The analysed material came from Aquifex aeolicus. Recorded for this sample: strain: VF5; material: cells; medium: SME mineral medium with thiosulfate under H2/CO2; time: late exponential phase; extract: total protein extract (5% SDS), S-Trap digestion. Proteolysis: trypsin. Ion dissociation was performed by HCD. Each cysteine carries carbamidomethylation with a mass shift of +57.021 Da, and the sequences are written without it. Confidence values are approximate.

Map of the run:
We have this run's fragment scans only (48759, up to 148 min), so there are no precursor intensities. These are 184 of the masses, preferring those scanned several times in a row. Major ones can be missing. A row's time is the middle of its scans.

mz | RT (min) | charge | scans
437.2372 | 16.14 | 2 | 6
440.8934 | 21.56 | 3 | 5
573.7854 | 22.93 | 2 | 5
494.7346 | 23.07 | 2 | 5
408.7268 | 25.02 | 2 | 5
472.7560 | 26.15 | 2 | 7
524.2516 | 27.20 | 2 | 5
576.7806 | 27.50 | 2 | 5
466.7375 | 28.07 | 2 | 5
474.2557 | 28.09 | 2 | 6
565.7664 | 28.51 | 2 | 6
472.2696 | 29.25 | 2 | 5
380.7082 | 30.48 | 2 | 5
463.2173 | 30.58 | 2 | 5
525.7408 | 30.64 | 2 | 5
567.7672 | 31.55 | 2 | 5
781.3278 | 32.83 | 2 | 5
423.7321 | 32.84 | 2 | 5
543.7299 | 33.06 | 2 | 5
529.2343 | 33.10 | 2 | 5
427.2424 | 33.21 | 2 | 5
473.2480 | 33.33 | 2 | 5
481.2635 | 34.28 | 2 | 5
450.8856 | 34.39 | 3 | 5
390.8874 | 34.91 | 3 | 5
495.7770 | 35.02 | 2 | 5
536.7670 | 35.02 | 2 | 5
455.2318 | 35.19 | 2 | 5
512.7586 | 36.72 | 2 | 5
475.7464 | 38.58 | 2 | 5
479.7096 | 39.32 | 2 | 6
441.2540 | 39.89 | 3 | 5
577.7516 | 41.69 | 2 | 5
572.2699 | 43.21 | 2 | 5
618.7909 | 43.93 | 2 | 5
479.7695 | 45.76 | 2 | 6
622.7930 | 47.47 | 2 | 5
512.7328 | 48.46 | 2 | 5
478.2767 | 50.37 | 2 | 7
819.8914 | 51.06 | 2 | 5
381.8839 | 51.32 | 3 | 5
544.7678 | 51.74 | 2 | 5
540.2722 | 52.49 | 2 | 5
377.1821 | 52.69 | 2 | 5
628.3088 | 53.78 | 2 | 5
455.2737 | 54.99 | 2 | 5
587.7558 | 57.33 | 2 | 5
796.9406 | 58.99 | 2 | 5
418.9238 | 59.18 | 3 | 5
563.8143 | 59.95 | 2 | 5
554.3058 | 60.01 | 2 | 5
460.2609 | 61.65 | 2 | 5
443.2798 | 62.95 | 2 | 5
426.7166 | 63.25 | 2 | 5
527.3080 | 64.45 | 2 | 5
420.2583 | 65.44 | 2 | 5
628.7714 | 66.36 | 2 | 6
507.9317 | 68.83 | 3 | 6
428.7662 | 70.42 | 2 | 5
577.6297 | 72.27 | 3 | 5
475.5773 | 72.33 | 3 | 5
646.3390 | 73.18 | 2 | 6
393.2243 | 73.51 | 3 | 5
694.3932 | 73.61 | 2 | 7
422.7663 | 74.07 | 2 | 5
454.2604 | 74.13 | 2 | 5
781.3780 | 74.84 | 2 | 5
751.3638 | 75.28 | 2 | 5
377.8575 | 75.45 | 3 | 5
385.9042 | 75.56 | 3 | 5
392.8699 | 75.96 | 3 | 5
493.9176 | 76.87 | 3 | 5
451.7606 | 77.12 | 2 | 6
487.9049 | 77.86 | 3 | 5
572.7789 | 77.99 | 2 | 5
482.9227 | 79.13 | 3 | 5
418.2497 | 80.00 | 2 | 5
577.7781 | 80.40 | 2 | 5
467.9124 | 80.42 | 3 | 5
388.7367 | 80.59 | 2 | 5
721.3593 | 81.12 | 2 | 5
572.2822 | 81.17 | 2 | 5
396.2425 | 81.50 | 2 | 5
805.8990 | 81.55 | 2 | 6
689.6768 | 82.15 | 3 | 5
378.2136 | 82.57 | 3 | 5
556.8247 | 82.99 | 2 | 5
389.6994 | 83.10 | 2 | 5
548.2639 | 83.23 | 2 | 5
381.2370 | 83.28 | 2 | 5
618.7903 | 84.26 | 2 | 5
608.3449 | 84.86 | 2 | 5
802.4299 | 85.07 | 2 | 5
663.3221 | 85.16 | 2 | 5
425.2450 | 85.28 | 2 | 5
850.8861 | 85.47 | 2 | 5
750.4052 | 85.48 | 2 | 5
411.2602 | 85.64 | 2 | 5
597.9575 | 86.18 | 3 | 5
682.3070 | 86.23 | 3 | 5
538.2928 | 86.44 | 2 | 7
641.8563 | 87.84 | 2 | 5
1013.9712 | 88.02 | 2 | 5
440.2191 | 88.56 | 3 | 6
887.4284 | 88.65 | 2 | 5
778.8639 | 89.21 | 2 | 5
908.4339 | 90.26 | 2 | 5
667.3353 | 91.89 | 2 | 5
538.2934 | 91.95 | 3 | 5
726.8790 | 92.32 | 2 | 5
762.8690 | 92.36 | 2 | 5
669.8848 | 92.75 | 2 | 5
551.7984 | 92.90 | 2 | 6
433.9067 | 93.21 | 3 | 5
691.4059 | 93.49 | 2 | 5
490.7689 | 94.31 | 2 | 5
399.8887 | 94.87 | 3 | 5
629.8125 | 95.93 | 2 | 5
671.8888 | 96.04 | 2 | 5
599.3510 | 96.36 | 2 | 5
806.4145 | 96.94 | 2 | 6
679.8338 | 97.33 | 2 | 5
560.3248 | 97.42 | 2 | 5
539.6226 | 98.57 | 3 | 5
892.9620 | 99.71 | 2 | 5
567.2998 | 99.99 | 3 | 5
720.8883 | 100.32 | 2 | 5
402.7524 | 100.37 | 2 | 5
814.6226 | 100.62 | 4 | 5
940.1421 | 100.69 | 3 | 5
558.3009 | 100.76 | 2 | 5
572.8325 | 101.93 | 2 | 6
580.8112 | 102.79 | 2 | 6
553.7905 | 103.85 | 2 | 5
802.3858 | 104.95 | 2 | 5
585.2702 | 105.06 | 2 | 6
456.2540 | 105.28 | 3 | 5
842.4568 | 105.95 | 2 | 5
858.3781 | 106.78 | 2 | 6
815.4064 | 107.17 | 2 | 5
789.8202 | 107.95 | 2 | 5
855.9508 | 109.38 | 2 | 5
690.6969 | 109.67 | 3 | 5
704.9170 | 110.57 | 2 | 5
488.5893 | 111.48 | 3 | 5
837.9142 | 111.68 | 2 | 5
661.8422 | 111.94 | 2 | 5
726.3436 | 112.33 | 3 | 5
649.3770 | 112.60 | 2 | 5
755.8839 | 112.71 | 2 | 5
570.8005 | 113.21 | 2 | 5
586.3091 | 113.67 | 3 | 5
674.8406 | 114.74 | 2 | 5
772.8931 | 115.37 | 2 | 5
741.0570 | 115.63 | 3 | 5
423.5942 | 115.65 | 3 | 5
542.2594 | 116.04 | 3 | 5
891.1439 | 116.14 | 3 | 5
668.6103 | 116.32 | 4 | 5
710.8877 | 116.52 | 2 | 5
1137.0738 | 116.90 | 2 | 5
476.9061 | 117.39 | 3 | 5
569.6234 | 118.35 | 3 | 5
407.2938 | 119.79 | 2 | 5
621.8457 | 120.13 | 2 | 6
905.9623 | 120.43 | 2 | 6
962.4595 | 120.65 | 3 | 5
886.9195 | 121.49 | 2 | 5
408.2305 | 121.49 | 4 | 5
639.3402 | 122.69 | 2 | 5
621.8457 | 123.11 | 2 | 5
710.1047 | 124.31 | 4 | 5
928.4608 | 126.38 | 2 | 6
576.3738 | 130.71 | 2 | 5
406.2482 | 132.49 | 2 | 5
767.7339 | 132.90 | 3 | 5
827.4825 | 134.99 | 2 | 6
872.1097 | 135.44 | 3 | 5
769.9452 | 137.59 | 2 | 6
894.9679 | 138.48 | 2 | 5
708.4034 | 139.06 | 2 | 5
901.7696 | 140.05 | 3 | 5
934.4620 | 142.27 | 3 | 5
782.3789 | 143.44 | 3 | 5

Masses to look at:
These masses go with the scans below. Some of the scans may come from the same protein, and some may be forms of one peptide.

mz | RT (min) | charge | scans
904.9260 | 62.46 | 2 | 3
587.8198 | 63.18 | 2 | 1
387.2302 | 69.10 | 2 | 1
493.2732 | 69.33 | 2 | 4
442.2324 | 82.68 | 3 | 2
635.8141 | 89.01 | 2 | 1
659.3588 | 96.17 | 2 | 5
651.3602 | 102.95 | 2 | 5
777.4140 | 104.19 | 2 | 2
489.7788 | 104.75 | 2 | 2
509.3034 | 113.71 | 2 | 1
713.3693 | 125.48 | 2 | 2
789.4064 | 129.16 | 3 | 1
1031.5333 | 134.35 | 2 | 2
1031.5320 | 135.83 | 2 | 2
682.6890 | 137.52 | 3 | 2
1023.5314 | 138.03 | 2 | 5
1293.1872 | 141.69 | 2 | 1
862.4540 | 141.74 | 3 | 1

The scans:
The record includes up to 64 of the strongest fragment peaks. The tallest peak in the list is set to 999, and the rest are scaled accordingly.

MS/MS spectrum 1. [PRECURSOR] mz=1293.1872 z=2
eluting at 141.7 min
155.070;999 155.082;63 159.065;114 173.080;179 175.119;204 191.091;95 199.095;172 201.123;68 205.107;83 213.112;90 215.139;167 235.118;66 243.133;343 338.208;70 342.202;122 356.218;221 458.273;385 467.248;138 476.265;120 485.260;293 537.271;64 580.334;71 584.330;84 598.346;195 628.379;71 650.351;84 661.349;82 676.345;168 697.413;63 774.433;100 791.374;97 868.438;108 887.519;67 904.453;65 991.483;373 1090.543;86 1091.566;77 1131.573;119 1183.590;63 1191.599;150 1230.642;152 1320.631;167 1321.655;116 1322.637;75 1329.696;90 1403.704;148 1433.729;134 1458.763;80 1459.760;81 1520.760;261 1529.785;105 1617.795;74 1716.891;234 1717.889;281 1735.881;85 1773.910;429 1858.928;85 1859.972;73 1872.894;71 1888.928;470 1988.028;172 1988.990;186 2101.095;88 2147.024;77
Leading candidate: EILELVDGPVSLETVSLDAEGMIR
Confidence in the match: very likely
Alternatives: none close
Source protein: Probable transaldolase (tal, O66520)
Ion assignments: 155.082 internal GP | 175.119 y1 | 201.123 internal SL | 215.139 a2 | 243.133 b2 | 338.208 b3-H2O | 342.202 internal ELV | 356.218 b3 | 467.248 b4-H2O | 476.265 y4 | 485.260 b4 | 580.334 b5-H2O | 598.346 b5 | 676.345 y6 | 697.413 b6 | 791.374 y7 | 904.453 y8 | 991.483 y9 | 1090.543 y10 | 1191.599 y11 | 1320.631 y12 | 1433.729 y13 | 1520.760 y14 | 1716.891 y16 | 1717.889 y16 M+1 | 1773.910 y17 | 1888.928 y18 | 2101.095 y20

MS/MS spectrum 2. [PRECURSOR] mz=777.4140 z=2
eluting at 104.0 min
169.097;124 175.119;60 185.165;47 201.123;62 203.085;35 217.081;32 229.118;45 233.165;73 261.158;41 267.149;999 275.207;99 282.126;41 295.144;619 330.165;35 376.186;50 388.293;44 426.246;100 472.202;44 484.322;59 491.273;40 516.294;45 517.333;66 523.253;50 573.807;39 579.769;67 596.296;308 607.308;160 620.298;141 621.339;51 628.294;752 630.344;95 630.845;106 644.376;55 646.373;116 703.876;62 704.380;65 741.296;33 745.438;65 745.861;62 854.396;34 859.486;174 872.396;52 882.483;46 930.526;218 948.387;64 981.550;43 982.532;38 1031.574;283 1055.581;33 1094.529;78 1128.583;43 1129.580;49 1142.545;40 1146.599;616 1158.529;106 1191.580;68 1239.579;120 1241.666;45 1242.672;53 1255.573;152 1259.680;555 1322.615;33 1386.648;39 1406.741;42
Leading candidate: FFLDTANVEEIKK
Confidence in the match: near certain
Alternatives: none close
Source protein: Probable transaldolase (tal, O66520)
Ion assignments: 201.123 internal LD-CO | 217.081 internal DT | 229.118 internal LD | 233.165 internal FL-CO | 261.158 internal FL | 267.149 a2 | 275.207 y2 | 295.144 b2 | 330.165 internal LDT | 376.186 internal FLD | 388.293 y3 | 472.202 internal NVEE | 516.294 y9++ | 517.333 y4 | 523.253 b4 | 573.807 y10++ | 621.339 y11-H2O++ | 630.344 y11++ | 630.845 y11++ M+1 | 646.373 y5 | 703.876 y12++ | 704.380 y12++ M+1 | 745.438 y6 | 859.486 y7 | 930.526 y8 | 1031.574 y9 | 1128.583 y10-H2O | 1129.580 y10-NH3 | 1146.599 y10 | 1241.666 y11-H2O | 1242.672 y11-NH3 | 1259.680 y11 | 1406.741 y12
Probable second peptide in the scan: APMPPIDM(+15.99)EMPPGR/2 at m/z 777.86, with 169.097 b2 | 175.119 y1 | 426.246 y4 | 948.387 y8 | 1158.529 y10 | 1255.573 y11

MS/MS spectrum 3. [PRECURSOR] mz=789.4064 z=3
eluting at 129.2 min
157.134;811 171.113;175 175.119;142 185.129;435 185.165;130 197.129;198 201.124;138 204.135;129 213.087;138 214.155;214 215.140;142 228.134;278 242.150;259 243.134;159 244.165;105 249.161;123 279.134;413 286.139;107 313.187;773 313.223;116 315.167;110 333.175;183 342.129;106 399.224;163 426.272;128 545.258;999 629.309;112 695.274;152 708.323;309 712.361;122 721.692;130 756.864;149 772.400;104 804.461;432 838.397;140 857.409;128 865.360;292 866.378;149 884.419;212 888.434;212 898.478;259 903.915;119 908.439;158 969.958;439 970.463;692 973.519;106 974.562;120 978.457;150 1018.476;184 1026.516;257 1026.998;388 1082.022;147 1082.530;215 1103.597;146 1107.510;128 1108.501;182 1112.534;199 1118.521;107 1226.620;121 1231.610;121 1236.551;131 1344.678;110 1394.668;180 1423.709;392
Leading candidate: AIQIYGGTHPTLGFSLYPDEGK picked at isotope +2
Confidence in the match: near certain
Alternatives: none close
Source protein: ADP-heptose:LPS heptosyltransferase (rfaC1, O67498)
Ion assignments: 157.134 a2 | 171.113 internal LG | 185.129 b2 | 197.129 internal TL-H2O | 201.124 internal SL | 204.135 y2 | 213.087 internal PD | 214.155 internal IQ-CO | 215.140 internal TL | 242.150 internal IQ | 313.187 b3 | 315.167 y3-H2O | 333.175 y3 | 342.129 internal PDE | 426.272 b4 | 545.258 y5 | 708.323 y6 | 712.361 y13++ | 772.400 b15++ | 888.434 y17++ | 908.439 y8 | 969.958 y18++ | 970.463 y18++ M+1 | 1026.516 y19++ | 1082.022 y20-NH3++ | 1082.530 y20-NH3++ M+1 | 1112.534 y10 | 1423.709 y13

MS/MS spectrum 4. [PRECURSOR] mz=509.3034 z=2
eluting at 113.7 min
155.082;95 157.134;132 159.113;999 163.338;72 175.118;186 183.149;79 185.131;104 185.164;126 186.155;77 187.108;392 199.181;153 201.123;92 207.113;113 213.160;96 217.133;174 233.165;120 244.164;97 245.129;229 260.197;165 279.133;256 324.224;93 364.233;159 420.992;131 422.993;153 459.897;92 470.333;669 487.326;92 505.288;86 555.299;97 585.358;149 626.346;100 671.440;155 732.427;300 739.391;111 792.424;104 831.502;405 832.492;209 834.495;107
Leading candidate: SVVFDPLLK
Confidence in the match: near certain
Alternatives: none close
Source protein: ADP-heptose:LPS heptosyltransferase (rfaC1, O67498)
Ion assignments: 159.113 a2 | 187.108 b2 | 260.197 y2 | 470.333 y4 | 585.358 y5 | 732.427 y6 | 831.502 y7

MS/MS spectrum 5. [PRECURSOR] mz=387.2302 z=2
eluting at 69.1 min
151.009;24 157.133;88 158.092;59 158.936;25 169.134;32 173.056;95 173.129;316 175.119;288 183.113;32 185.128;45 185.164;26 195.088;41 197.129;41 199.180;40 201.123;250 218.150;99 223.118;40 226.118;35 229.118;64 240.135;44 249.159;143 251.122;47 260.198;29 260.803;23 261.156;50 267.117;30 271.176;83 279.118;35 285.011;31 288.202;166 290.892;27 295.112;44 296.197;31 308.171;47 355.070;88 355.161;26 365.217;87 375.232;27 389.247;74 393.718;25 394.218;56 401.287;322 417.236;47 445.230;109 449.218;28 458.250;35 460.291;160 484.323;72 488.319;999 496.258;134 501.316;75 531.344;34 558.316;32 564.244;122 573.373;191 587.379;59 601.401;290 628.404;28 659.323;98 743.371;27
Leading candidate: GDLSLLR
Confidence in the match: near certain
Alternatives: none close
Source protein: Uncharacterized protein (aq_1060, O67159)
Ion assignments: 158.092 y1-NH3 | 173.056 b2 | 173.129 internal LS-CO | 175.119 y1 | 183.113 internal LS-H2O | 201.123 internal LS | 229.118 internal DL | 271.176 y2-NH3 | 288.202 y2 | 355.161 b4-H2O | 401.287 y3 | 488.319 y4 | 601.401 y5

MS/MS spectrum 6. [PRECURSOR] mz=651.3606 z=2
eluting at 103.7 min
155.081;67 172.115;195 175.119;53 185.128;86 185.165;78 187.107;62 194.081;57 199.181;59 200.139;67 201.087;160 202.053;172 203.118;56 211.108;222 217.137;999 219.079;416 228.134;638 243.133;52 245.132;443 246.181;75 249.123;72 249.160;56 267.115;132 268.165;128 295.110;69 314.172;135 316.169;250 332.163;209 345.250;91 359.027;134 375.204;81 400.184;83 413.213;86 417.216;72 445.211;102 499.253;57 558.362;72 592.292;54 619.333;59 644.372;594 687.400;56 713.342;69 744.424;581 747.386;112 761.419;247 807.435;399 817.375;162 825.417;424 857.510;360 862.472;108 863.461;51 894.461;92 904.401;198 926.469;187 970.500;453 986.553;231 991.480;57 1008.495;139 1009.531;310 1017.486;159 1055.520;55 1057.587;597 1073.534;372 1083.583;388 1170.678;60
Leading candidate: MLAELGENVVVK
Confidence in the match: near certain
Alternatives: none close
Source protein: Probable transaldolase (tal, O66520)
Ion assignments: 217.137 a2 | 245.132 b2 | 246.181 y2 | 314.172 internal LAE | 316.169 b3 | 345.250 y3 | 400.184 internal GENV | 417.216 a4 | 445.211 b4 | 558.362 y5 | 687.400 y6 | 744.424 y7 | 857.510 y8 | 986.553 y9 | 1057.587 y10 | 1170.678 y11
Probable second peptide in the scan: AM(+15.99)IYYPLTTGR/2 at m/z 651.33, with 175.119 y1 | 219.079 b2 | 332.163 b3 | 644.372 y6 | 807.435 y7 | 970.500 y8 | 1083.583 y9

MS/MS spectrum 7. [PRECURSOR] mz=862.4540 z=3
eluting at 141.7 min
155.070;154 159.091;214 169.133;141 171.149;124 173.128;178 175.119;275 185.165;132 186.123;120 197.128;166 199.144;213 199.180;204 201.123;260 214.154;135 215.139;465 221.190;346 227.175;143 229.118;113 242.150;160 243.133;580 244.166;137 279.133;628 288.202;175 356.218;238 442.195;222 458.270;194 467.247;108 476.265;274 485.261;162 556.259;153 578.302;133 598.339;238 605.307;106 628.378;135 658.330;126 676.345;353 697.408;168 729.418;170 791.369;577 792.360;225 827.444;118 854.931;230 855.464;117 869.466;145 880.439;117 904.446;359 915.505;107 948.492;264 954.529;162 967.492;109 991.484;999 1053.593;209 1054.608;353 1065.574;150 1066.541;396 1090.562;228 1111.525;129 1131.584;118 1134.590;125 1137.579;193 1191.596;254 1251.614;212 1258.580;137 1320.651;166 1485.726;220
The same neutral mass as scan 1, in a different charge state and at about the same time. Shared peaks include scan 1's y4, y6, y7, y8, y9, y10, y11 and y12.
Leading candidate: EILELVDGPVSLETVSLDAEGMIR
Confidence in the match: near certain
Alternatives: none close
Source protein: Probable transaldolase (tal, O66520)
Ion assignments: 169.133 internal PV-CO | 173.128 internal SL-CO | 175.119 y1 | 197.128 internal PV | 199.180 internal IL-CO | 201.123 internal SL | 215.139 a2 | 227.175 internal IL | 229.118 internal LD | 243.133 b2 | 288.202 y2 | 356.218 b3 | 467.247 b4-H2O | 476.265 y4 | 485.261 b4 | 598.339 b5 | 605.307 y5 | 658.330 y6-H2O | 676.345 y6 | 697.408 b6 | 791.369 y7 | 869.466 b8 | 904.446 y8 | 948.492 b9-H2O | 991.484 y9 | 1065.574 b10 | 1090.562 y10 | 1134.590 b11-H2O | 1191.596 y11 | 1320.651 y12

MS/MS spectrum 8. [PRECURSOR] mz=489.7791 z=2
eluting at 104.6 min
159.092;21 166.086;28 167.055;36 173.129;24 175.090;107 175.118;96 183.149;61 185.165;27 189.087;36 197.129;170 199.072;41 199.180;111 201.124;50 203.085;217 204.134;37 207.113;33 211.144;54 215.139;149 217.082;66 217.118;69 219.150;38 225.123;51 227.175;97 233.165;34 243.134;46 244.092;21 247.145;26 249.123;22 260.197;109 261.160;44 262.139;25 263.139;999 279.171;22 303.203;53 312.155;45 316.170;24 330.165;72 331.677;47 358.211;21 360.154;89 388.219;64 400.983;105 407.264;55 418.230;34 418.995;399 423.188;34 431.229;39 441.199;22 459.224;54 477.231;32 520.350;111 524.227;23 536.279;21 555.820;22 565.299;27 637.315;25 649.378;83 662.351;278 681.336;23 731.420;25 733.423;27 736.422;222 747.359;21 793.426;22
Leading candidate: ELSELFIK
Confidence in the match: near certain
Alternatives: none close
Source protein: ADP-heptose:LPS heptosyltransferase (rfaC1, O67498)
Ion assignments: 215.139 a2 | 225.123 b2-H2O | 243.134 b2 | 260.197 y2 | 312.155 b3-H2O | 330.165 b3 | 407.264 y3 | 441.199 b4-H2O | 520.350 y4 | 736.422 y6
Probable second peptide in the scan: MAIPFDVGK/2 at m/z 489.26, with 203.085 b2 | 204.134 y2 | 303.203 y3 | 316.170 b3 | 418.230 y4 | 565.299 y5 | 662.351 y6

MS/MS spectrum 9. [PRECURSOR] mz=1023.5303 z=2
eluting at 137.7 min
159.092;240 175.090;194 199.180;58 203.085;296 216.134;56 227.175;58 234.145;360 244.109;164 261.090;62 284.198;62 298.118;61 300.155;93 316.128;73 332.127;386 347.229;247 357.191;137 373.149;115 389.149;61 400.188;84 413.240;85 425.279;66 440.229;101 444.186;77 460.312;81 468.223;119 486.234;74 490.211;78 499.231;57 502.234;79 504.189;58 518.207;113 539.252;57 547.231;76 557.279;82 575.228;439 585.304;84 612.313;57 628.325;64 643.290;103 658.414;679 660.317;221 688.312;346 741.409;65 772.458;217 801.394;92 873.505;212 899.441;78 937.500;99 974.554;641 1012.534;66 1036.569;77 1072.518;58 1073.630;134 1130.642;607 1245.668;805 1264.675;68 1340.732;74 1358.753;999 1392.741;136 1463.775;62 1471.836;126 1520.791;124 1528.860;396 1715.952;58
Leading candidate: AMEWGILDGVTTNPTLISK
Confidence in the match: near certain
Alternatives: none close
Source protein: Probable transaldolase (tal, O66520)
Ion assignments: 159.092 imm(W) | 175.090 a2 | 203.085 b2 | 216.134 y2-H2O | 234.145 y2 | 244.109 internal WG | 261.090 internal ME | 298.118 internal EW-H2O | 316.128 internal EW | 332.127 b3 | 347.229 y3 | 357.191 internal WGI | 373.149 internal EWG | 425.279 internal PTLI | 460.312 y4 | 486.234 internal EWGI | 490.211 a4 | 504.189 internal MEWG | 518.207 b4 | 547.231 a5 | 575.228 b5 | 658.414 y6 | 660.317 a6 | 688.312 b6 | 772.458 y7 | 801.394 b7 | 873.505 y8 | 974.554 y9 | 1072.518 b10 | 1073.630 y10 | 1130.642 y11 | 1245.668 y12 | 1340.732 y13-H2O | 1358.753 y13 | 1471.836 y14 | 1528.860 y15
Probable second peptide in the scan: LLGELGAGADIVSGGELYLAK/2 at m/z 1023.56, with 227.175 b2 | 284.198 b3 | 413.240 b4 | 937.500 y9 | 1036.569 y10 | 1264.675 y12 | 1392.741 y14 | 1463.775 y15 | 1520.791 y16

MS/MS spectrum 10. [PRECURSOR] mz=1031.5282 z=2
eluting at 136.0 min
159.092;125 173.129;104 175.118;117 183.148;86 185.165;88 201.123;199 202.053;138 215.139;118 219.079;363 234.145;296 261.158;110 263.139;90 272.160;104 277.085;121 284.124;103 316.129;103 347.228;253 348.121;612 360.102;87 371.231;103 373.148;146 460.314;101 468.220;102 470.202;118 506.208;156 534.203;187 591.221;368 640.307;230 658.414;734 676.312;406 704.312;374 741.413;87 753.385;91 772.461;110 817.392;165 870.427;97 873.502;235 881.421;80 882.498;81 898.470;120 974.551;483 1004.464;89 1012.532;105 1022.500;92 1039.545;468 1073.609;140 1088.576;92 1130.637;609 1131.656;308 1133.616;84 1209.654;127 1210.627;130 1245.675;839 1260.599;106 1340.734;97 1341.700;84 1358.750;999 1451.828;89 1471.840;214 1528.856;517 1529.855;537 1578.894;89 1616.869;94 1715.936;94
Compared with scan 9, this peptide measures about 16.00 Da heavier. The peaks in common include that scan's y8, y9, y10, y11, y12, y13, y14 and y15. Shifted by that mass: that scan's b2 to 219.079, b3 to 348.121, b4 to 534.203, b5 to 591.221, b6 to 704.312.
Leading candidate: AM(+15.99)EWGILDGVTTNPTLISK
Confidence in the match: near certain
Alternatives: none close
Source protein: Probable transaldolase (tal, O66520)
Ion assignments: 159.092 imm(W) | 173.129 internal VT-CO | 201.123 internal VT | 215.139 internal TL | 219.079 b2 | 234.145 y2 | 277.085 internal M(+15.99)E | 284.124 b3-CH4SO | 316.129 internal EW | 347.228 y3 | 348.121 b3 | 373.148 internal EWG | 460.314 y4 | 470.202 b4-CH4SO | 506.208 a4 | 534.203 b4 | 591.221 b5 | 640.307 b6-CH4SO | 658.414 y6 | 676.312 a6 | 704.312 b6 | 772.461 y7 | 817.392 b7 | 873.502 y8 | 974.551 y9 | 1073.609 y10 | 1130.637 y11 | 1245.675 y12 | 1340.734 y13-H2O | 1358.750 y13 | 1471.840 y14 | 1528.856 y15 | 1529.855 y15 M+1

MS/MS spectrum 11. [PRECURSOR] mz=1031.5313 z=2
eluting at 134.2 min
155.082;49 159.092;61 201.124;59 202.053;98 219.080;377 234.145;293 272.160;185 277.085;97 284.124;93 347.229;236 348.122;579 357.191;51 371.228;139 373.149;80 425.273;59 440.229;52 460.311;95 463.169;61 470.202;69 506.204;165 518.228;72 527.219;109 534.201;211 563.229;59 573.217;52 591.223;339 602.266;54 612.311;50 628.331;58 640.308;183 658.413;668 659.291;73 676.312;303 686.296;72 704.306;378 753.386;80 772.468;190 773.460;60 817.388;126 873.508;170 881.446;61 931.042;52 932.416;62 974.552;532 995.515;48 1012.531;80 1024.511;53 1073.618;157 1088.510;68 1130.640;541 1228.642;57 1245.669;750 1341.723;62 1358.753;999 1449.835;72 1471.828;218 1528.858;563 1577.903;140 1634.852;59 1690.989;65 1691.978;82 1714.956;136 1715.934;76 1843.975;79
The same precursor as scan 10, but 2 min earlier. Recurring here: scan 10's y8, y9, y10, y11, y12, y13, y14 and y15.
Leading candidate: AM(+15.99)EWGILDGVTTNPTLISK
Confidence in the match: near certain
Alternatives: none close
Source protein: Probable transaldolase (tal, O66520)
Ion assignments: 155.082 b2-CH4SO | 159.092 imm(W) | 219.080 b2 | 234.145 y2 | 277.085 internal M(+15.99)E | 284.124 b3-CH4SO | 347.229 y3 | 348.122 b3 | 357.191 internal WGI | 373.149 internal EWG | 425.273 internal PTLI | 460.311 y4 | 470.202 b4-CH4SO | 506.204 a4 | 534.201 b4 | 563.229 a5 | 573.217 b5-H2O | 591.223 b5 | 640.308 b6-CH4SO | 658.413 y6 | 676.312 a6 | 686.296 b6-H2O | 704.306 b6 | 817.388 b7 | 873.508 y8 | 932.416 b8 | 974.552 y9 | 1024.511 b10-CH4SO | 1073.618 y10 | 1088.510 b10 | 1130.640 y11 | 1228.642 y12-NH3 | 1245.669 y12 | 1341.723 y13-NH3 | 1358.753 y13 | 1471.828 y14 | 1528.858 y15 | 1843.975 y17
Probable second peptide in the scan: TVAVIGAGNVGEHVASLILLK/2 at m/z 1031.11, with 201.124 b2 | 272.160 b3 | 371.228 b4 | 1449.835 y14 | 1577.903 y16 | 1690.989 y17

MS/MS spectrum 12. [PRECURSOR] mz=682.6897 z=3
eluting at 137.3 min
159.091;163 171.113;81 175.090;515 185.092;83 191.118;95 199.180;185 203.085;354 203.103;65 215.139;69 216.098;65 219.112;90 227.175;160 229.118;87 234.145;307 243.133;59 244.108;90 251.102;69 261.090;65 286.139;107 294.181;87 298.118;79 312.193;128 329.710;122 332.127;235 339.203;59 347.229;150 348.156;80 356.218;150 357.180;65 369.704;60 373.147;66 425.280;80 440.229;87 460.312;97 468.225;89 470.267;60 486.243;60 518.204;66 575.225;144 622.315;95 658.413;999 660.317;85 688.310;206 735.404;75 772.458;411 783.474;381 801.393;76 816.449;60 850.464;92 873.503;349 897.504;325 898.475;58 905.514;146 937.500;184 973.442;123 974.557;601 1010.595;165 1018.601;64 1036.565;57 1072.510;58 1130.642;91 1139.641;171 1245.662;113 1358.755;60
Same neutral mass as scan 9, in a different charge state and at about the same time. The peaks in common include scan 9's y4, y6, y7, y8, y9, y11, y12 and y13.
Leading candidate: AMEWGILDGVTTNPTLISK
Confidence in the match: near certain
Alternatives: none close
Source protein: Probable transaldolase (tal, O66520)
Ion assignments: 159.091 imm(W) | 171.113 internal GI | 175.090 a2 | 185.092 internal TT-H2O | 203.085 b2 | 203.103 internal TT | 215.139 internal TL | 216.098 internal TN | 229.118 internal LD | 234.145 y2 | 244.108 internal WG | 261.090 internal ME | 286.139 internal LDG | 294.181 internal PTL-H2O | 312.193 internal PTL | 329.710 y6++ | 332.127 b3 | 347.229 y3 | 460.312 y4 | 518.204 b4 | 575.225 b5 | 658.413 y6 | 660.317 a6 | 688.310 b6 | 772.458 y7 | 801.393 b7 | 873.503 y8 | 973.442 b9 | 974.557 y9 | 1072.510 b10 | 1130.642 y11 | 1245.662 y12 | 1358.755 y13
Probable second peptide in the scan: LLEINPLAIVDR/2 at m/z 683.41, with 227.175 b2 | 356.218 b3 | 783.474 y7 | 1010.595 y9 | 1139.641 y10

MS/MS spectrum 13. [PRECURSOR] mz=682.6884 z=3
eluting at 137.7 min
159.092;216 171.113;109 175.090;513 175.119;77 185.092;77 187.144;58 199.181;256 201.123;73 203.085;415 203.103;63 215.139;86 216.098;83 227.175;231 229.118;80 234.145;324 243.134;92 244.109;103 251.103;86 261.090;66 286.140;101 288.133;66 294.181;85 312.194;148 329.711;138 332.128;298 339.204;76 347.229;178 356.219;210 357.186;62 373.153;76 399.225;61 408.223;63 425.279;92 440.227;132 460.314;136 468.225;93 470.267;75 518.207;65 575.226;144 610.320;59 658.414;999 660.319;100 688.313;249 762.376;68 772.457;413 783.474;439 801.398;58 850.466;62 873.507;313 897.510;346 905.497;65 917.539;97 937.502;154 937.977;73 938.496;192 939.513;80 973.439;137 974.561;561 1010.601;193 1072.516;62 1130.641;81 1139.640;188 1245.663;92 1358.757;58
The same neutral mass as scan 9, at another charge and at about the same time. Recurring here: scan 9's y4, y6, y7, y8, y9, y11, y12 and y13.
Leading candidate: AMEWGILDGVTTNPTLISK
Confidence in the match: near certain
Alternatives: none close
Source protein: Probable transaldolase (tal, O66520)
Ion assignments: 159.092 imm(W) | 171.113 internal GI | 175.090 a2 | 185.092 internal TT-H2O | 187.144 internal TL-CO | 201.123 internal VT | 203.085 b2 | 203.103 internal TT | 215.139 internal TL | 216.098 internal TN | 229.118 internal LD | 234.145 y2 | 244.109 internal WG | 261.090 internal ME | 286.140 internal LDG | 294.181 internal PTL-H2O | 312.194 internal PTL | 329.711 y6++ | 332.128 b3 | 347.229 y3 | 373.153 internal EWG | 399.225 internal GILD | 425.279 internal PTLI | 460.314 y4 | 518.207 b4 | 575.226 b5 | 658.414 y6 | 660.319 a6 | 688.313 b6 | 772.457 y7 | 801.398 b7 | 873.507 y8 | 973.439 b9 | 974.561 y9 | 1072.516 b10 | 1130.641 y11 | 1245.663 y12 | 1358.757 y13
Probable second peptide in the scan: LLEINPLAIVDR/2 at m/z 683.41, with 175.119 y1 | 227.175 b2 | 356.219 b3 | 783.474 y7 | 897.510 y8 | 1010.601 y9 | 1139.640 y10

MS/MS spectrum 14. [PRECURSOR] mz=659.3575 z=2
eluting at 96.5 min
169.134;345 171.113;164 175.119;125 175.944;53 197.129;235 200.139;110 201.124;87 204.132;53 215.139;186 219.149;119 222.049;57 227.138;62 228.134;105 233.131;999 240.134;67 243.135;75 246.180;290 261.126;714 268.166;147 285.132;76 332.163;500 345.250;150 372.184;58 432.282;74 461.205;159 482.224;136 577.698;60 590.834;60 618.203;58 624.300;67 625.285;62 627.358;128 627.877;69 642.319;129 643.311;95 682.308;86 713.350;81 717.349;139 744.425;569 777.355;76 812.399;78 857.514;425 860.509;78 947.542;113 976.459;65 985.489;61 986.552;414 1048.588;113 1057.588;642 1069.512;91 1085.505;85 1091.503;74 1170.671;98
Against scan 6, this peptide measures about 15.99 Da heavier. Recurring here: scan 6's y2, y3, y7, y8, y9, y10 and y11. Shifted by that mass: scan 6's b2 to 261.126, b3 to 332.163, b4 to 461.205.
Leading candidate: M(+15.99)LAELGENVVVK
Confidence in the match: near certain
Alternatives: none close
Source protein: Probable transaldolase (tal, O66520)
Ion assignments: 171.113 internal LG | 197.129 b2-CH4SO | 215.139 internal EL-CO | 233.131 a2 | 243.135 internal EL | 246.180 y2 | 261.126 b2 | 268.166 b3-CH4SO | 332.163 b3 | 345.250 y3 | 461.205 b4 | 627.358 precursor-CH4SO++ | 744.425 y7 | 857.514 y8 | 986.552 y9 | 1057.588 y10 | 1170.671 y11

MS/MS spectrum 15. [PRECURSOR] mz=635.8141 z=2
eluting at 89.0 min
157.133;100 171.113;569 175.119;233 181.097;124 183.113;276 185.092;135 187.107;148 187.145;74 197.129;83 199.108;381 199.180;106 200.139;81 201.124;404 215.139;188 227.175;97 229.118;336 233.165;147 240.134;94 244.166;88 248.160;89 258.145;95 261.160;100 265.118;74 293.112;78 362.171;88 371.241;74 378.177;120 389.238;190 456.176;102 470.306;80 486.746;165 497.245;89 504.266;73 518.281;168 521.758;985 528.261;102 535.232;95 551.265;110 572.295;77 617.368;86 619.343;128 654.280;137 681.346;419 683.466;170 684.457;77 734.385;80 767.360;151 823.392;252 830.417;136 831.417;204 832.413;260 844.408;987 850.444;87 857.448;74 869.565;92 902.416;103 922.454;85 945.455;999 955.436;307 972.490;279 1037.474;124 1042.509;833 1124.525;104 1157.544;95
Leading candidate: LDPTYYELEK
Confidence in the match: near certain
Alternatives: none close
Source protein: Uncharacterized protein (aq_1060, O67159)
Ion assignments: 171.113 internal PT-CO | 181.097 internal PT-H2O | 199.108 internal PT | 201.124 a2 | 229.118 b2 | 258.145 y2-H2O | 265.118 internal TY | 293.112 internal YE | 362.171 internal PTY | 389.238 y3 | 456.176 internal YYE | 518.281 y4 | 521.758 y8++ | 654.280 internal PTYYE | 681.346 y5 | 767.360 internal PTYYEL | 844.408 y6 | 945.455 y7 | 1042.509 y8 | 1124.525 b9 | 1157.544 y9

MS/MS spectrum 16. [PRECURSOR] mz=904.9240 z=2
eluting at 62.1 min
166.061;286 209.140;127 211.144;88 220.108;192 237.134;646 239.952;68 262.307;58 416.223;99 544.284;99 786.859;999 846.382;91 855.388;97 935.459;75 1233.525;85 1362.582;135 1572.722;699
Leading candidate: unidentified

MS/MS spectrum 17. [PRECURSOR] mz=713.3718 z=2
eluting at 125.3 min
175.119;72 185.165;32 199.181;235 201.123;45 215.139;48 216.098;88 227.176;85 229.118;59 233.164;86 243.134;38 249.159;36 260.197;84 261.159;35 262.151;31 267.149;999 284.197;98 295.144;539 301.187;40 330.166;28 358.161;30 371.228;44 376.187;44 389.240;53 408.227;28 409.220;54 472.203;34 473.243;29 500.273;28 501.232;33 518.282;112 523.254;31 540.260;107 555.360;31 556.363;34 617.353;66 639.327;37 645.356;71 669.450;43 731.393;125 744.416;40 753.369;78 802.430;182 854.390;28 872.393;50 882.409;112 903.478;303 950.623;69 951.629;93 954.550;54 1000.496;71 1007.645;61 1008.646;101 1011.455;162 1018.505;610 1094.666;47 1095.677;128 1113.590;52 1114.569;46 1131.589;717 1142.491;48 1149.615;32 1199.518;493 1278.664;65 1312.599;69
Compared with scan 2, this peptide measures about 128.08 Da lighter. Recurring here: that scan's b2 and b4. Moved by the same mass: that scan's y4 to 389.240 (y3 here), y5 to 518.282 (y4 here), y6 to 617.353 (y5 here), y7 to 731.393 (y6 here), y8 to 802.430 (y7 here).
Leading candidate: FFLDTANVEEIK
Confidence in the match: very likely
Alternatives: none close
Source protein: Probable transaldolase (tal, O66520)
Ion assignments: 201.123 internal LD-CO | 215.139 internal EI-CO | 229.118 internal LD | 233.164 internal FL-CO | 243.134 internal EI | 260.197 y2 | 261.159 internal FL | 267.149 a2 | 295.144 b2 | 330.166 internal LDT | 358.161 internal VEE | 371.228 y3-H2O | 376.187 internal FLD | 389.240 y3 | 408.227 b3 | 472.203 internal NVEE | 500.273 y4-H2O | 518.282 y4 | 523.254 b4 | 617.353 y5 | 731.393 y6 | 802.430 y7 | 903.478 y8 | 1000.496 y9-H2O | 1018.505 y9 | 1114.569 y10-NH3 | 1131.589 y10 | 1278.664 y11

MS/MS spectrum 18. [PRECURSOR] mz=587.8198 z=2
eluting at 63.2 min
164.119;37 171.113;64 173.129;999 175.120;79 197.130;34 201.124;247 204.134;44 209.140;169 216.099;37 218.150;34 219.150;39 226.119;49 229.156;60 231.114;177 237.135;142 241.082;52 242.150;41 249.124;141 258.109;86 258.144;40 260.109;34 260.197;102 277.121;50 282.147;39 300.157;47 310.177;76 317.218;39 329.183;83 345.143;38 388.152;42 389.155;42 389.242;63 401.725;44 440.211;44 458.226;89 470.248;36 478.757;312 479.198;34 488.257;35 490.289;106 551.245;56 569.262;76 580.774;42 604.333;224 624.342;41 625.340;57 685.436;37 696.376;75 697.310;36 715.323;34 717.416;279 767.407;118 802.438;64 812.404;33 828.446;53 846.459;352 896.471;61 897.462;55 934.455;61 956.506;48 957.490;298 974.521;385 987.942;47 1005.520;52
Leading candidate: SIQEINTEIK
Confidence in the match: near certain
Alternatives: none close
Source protein: Uncharacterized protein (aq_1060, O67159)
Ion assignments: 173.129 a2 | 201.124 b2 | 216.099 internal NT | 242.150 internal IQ | 258.109 internal QE | 260.197 y2 | 329.183 b3 | 345.143 internal NTE | 389.242 y3 | 440.211 b4-H2O | 458.226 b4 | 478.757 y8-H2O++ | 490.289 y4 | 604.333 y5 | 717.416 y6 | 828.446 y7-H2O | 846.459 y7 | 956.506 y8-H2O | 957.490 y8-NH3 | 974.521 y8

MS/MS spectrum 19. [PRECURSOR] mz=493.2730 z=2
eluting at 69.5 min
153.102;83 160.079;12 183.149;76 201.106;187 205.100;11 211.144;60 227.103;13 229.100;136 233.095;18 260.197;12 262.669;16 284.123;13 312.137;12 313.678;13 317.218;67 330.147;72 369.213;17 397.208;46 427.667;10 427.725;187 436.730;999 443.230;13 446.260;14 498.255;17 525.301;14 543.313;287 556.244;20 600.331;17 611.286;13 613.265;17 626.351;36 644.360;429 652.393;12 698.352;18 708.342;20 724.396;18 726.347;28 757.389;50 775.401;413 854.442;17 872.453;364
Leading candidate: IPMTPEGLK
Confidence in the match: near certain
Alternatives: none close
Source protein: Probable transaldolase (tal, O66520)
Ion assignments: 183.149 a2 | 201.106 internal PM-CO | 205.100 internal MT-CO | 211.144 b2 | 227.103 internal PE | 229.100 internal PM | 233.095 internal MT | 260.197 y2 | 284.123 internal PEG | 312.137 internal PMT-H2O | 313.678 y6-H2O++ | 317.218 y3 | 330.147 internal PMT | 397.208 internal PEGL | 427.725 y8-H2O++ | 436.730 y8++ | 443.230 b4 | 446.260 y4 | 525.301 y5-H2O | 543.313 y5 | 556.244 internal PMTPE | 613.265 internal PMTPEG | 626.351 y6-H2O | 644.360 y6 | 698.352 a7 | 708.342 b7-H2O | 726.347 b7 | 757.389 y7-H2O | 775.401 y7 | 854.442 y8-H2O | 872.453 y8

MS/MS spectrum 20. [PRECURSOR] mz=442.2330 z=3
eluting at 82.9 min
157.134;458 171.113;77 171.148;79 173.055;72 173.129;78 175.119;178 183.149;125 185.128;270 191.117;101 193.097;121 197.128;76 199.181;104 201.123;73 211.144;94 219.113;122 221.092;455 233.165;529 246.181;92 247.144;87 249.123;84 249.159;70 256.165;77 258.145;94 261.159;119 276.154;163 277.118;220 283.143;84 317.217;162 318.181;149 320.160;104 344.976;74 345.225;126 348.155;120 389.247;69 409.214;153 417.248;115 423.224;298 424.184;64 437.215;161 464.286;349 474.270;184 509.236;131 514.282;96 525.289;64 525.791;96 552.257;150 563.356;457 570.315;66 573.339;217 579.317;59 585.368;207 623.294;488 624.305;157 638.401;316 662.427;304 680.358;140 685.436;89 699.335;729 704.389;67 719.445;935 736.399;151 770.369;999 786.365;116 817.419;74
Leading candidate: unassigned
A peptide near this m/z would explain some peaks: YGVVFAVK/2 at m/z 441.76, with 221.092 b2 | 246.181 y2 | 317.217 y3 | 320.160 b3 | 464.286 y4 | 563.356 y5 | 662.427 y6 | 719.445 y7 | 736.399 b7

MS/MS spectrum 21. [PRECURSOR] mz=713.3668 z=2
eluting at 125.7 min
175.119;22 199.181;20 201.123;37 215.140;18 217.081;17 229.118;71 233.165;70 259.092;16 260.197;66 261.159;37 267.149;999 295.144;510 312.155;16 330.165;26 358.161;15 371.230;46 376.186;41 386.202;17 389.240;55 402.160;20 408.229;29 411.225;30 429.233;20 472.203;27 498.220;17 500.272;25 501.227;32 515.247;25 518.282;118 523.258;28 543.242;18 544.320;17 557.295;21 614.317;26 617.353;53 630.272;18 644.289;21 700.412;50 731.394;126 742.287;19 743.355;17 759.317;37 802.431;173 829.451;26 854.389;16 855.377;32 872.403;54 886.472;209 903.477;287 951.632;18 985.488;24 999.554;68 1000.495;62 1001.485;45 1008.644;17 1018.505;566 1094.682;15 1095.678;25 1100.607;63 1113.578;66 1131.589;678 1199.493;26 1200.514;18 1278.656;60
The same precursor as scan 17 and at about the same time. Recurring here: that scan's y4, y5, y6, y7, y8, y9, y10 and y11.
Leading candidate: FFLDTANVEEIK
Confidence in the match: near certain
Alternatives: none close
Source protein: Probable transaldolase (tal, O66520)
Ion assignments: 201.123 internal LD-CO | 217.081 internal DT | 229.118 internal LD | 233.165 internal FL-CO | 259.092 internal EE | 260.197 y2 | 261.159 internal FL | 267.149 a2 | 295.144 b2 | 312.155 internal LDT-H2O | 330.165 internal LDT | 358.161 internal VEE | 371.230 y3-H2O | 376.186 internal FLD | 386.202 internal TANV | 389.240 y3 | 402.160 internal DTAN | 408.229 b3 | 472.203 internal NVEE | 500.272 y4-H2O | 518.282 y4 | 523.258 b4 | 557.295 y10-H2O++ | 617.353 y5 | 731.394 y6 | 802.431 y7 | 903.477 y8 | 1000.495 y9-H2O | 1001.485 y9-NH3 | 1018.505 y9 | 1113.578 y10-H2O | 1131.589 y10 | 1278.656 y11

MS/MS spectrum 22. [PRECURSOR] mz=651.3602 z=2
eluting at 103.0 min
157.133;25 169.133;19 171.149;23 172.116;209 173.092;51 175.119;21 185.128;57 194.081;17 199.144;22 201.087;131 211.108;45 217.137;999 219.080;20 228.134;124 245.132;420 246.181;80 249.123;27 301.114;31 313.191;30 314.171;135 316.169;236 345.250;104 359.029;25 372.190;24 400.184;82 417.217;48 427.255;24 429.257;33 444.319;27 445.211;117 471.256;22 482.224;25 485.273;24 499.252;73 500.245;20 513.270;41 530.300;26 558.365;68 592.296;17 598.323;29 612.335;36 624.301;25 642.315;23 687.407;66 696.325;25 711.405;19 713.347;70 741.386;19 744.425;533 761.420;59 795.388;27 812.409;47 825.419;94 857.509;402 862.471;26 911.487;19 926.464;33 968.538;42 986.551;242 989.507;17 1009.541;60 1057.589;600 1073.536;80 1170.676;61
Same precursor as scan 6. Recurring here: scan 6's y3, y5, y6, y7, y8, y9, y10 and y11.
Leading candidate: MLAELGENVVVK
Confidence in the match: near certain
Alternatives: none close
Source protein: Probable transaldolase (tal, O66520)
Ion assignments: 157.133 internal LA-CO | 171.149 internal VV-CO | 173.092 internal AE-CO | 185.128 internal LA | 199.144 internal VV | 201.087 internal AE | 217.137 a2 | 245.132 b2 | 246.181 y2 | 301.114 internal GEN | 314.171 internal LAE | 316.169 b3 | 345.250 y3 | 400.184 internal GENV | 417.217 a4 | 427.255 internal LAEL | 429.257 y8++ | 444.319 y4 | 445.211 b4 | 558.365 y5 | 687.407 y6 | 744.425 y7 | 857.509 y8 | 968.538 y9-H2O | 986.551 y9 | 1057.589 y10 | 1170.676 y11

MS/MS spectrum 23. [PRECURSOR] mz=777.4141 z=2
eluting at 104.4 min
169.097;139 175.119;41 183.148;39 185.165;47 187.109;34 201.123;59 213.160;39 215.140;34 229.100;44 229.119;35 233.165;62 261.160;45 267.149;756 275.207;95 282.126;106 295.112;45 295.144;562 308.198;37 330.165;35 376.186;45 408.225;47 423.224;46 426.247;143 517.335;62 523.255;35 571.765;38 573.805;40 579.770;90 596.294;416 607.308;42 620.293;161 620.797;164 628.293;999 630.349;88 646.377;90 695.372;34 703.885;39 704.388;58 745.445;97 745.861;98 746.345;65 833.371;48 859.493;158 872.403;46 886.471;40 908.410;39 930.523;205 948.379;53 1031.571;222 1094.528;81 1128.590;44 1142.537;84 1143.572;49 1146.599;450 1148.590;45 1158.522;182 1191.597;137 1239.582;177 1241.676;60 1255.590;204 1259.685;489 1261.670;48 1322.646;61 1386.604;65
Same precursor as scan 2 and at about the same time. The peaks in common include that scan's y7, y8, y9, y10, y10++, y11, y11++ and y12++.
Leading candidate: FFLDTANVEEIKK
Confidence in the match: near certain
Alternatives: none close
Source protein: Probable transaldolase (tal, O66520)
Ion assignments: 201.123 internal LD-CO | 229.119 internal LD | 233.165 internal FL-CO | 261.160 internal FL | 267.149 a2 | 275.207 y2 | 295.144 b2 | 330.165 internal LDT | 376.186 internal FLD | 408.225 b3 | 517.335 y4 | 523.255 b4 | 573.805 y10++ | 630.349 y11++ | 646.377 y5 | 695.372 y12-NH3++ | 703.885 y12++ | 704.388 y12++ M+1 | 745.445 y6 | 859.493 y7 | 930.523 y8 | 1031.571 y9 | 1128.590 y10-H2O | 1146.599 y10 | 1241.676 y11-H2O | 1259.685 y11

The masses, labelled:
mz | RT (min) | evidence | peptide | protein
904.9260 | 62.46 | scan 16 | no label | -
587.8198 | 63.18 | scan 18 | SIQEINTEIK | Uncharacterized protein (O67159)
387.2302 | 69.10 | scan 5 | GDLSLLR | Uncharacterized protein (O67159)
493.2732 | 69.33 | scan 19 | IPMTPEGLK | tal
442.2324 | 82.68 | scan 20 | no label | -
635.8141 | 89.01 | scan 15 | LDPTYYELEK | Uncharacterized protein (O67159)
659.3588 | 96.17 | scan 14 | M(+15.99)LAELGENVVVK | tal
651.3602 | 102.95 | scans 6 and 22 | MLAELGENVVVK | tal
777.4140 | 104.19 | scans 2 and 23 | FFLDTANVEEIKK | tal
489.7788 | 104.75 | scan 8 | ELSELFIK | rfaC1
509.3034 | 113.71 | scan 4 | SVVFDPLLK | rfaC1
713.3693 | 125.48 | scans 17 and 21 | FFLDTANVEEIK | tal
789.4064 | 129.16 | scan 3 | AIQIYGGTHPTLGFSLYPDEGK picked at isotope +2 | rfaC1
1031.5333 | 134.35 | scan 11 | AM(+15.99)EWGILDGVTTNPTLISK | tal
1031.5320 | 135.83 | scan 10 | AM(+15.99)EWGILDGVTTNPTLISK | tal
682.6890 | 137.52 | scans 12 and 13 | AMEWGILDGVTTNPTLISK | tal
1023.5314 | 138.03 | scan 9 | AMEWGILDGVTTNPTLISK | tal
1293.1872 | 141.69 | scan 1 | EILELVDGPVSLETVSLDAEGMIR | tal
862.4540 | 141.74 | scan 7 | EILELVDGPVSLETVSLDAEGMIR | tal

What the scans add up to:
- Scans 1, 2, 6, 7, 9, 10, 11, 12, 13, 14, 17, 19, 21, 22 and 23: 6 peptides of Probable transaldolase (tal, O66520). These scans cover residues 3-34, 45-68 and 72-92 of its 217 residues.
- Scans 3, 4 and 8: 3 peptides of ADP-heptose:LPS heptosyltransferase (rfaC1, O67498). These scans cover residues 19-27, 176-183 and 245-266 of its 312 residues.
- Scans 5, 15 and 18: 3 peptides of Uncharacterized protein (aq_1060, O67159). These scans cover residues 75-84, 188-197 and 355-361 of its 374 residues.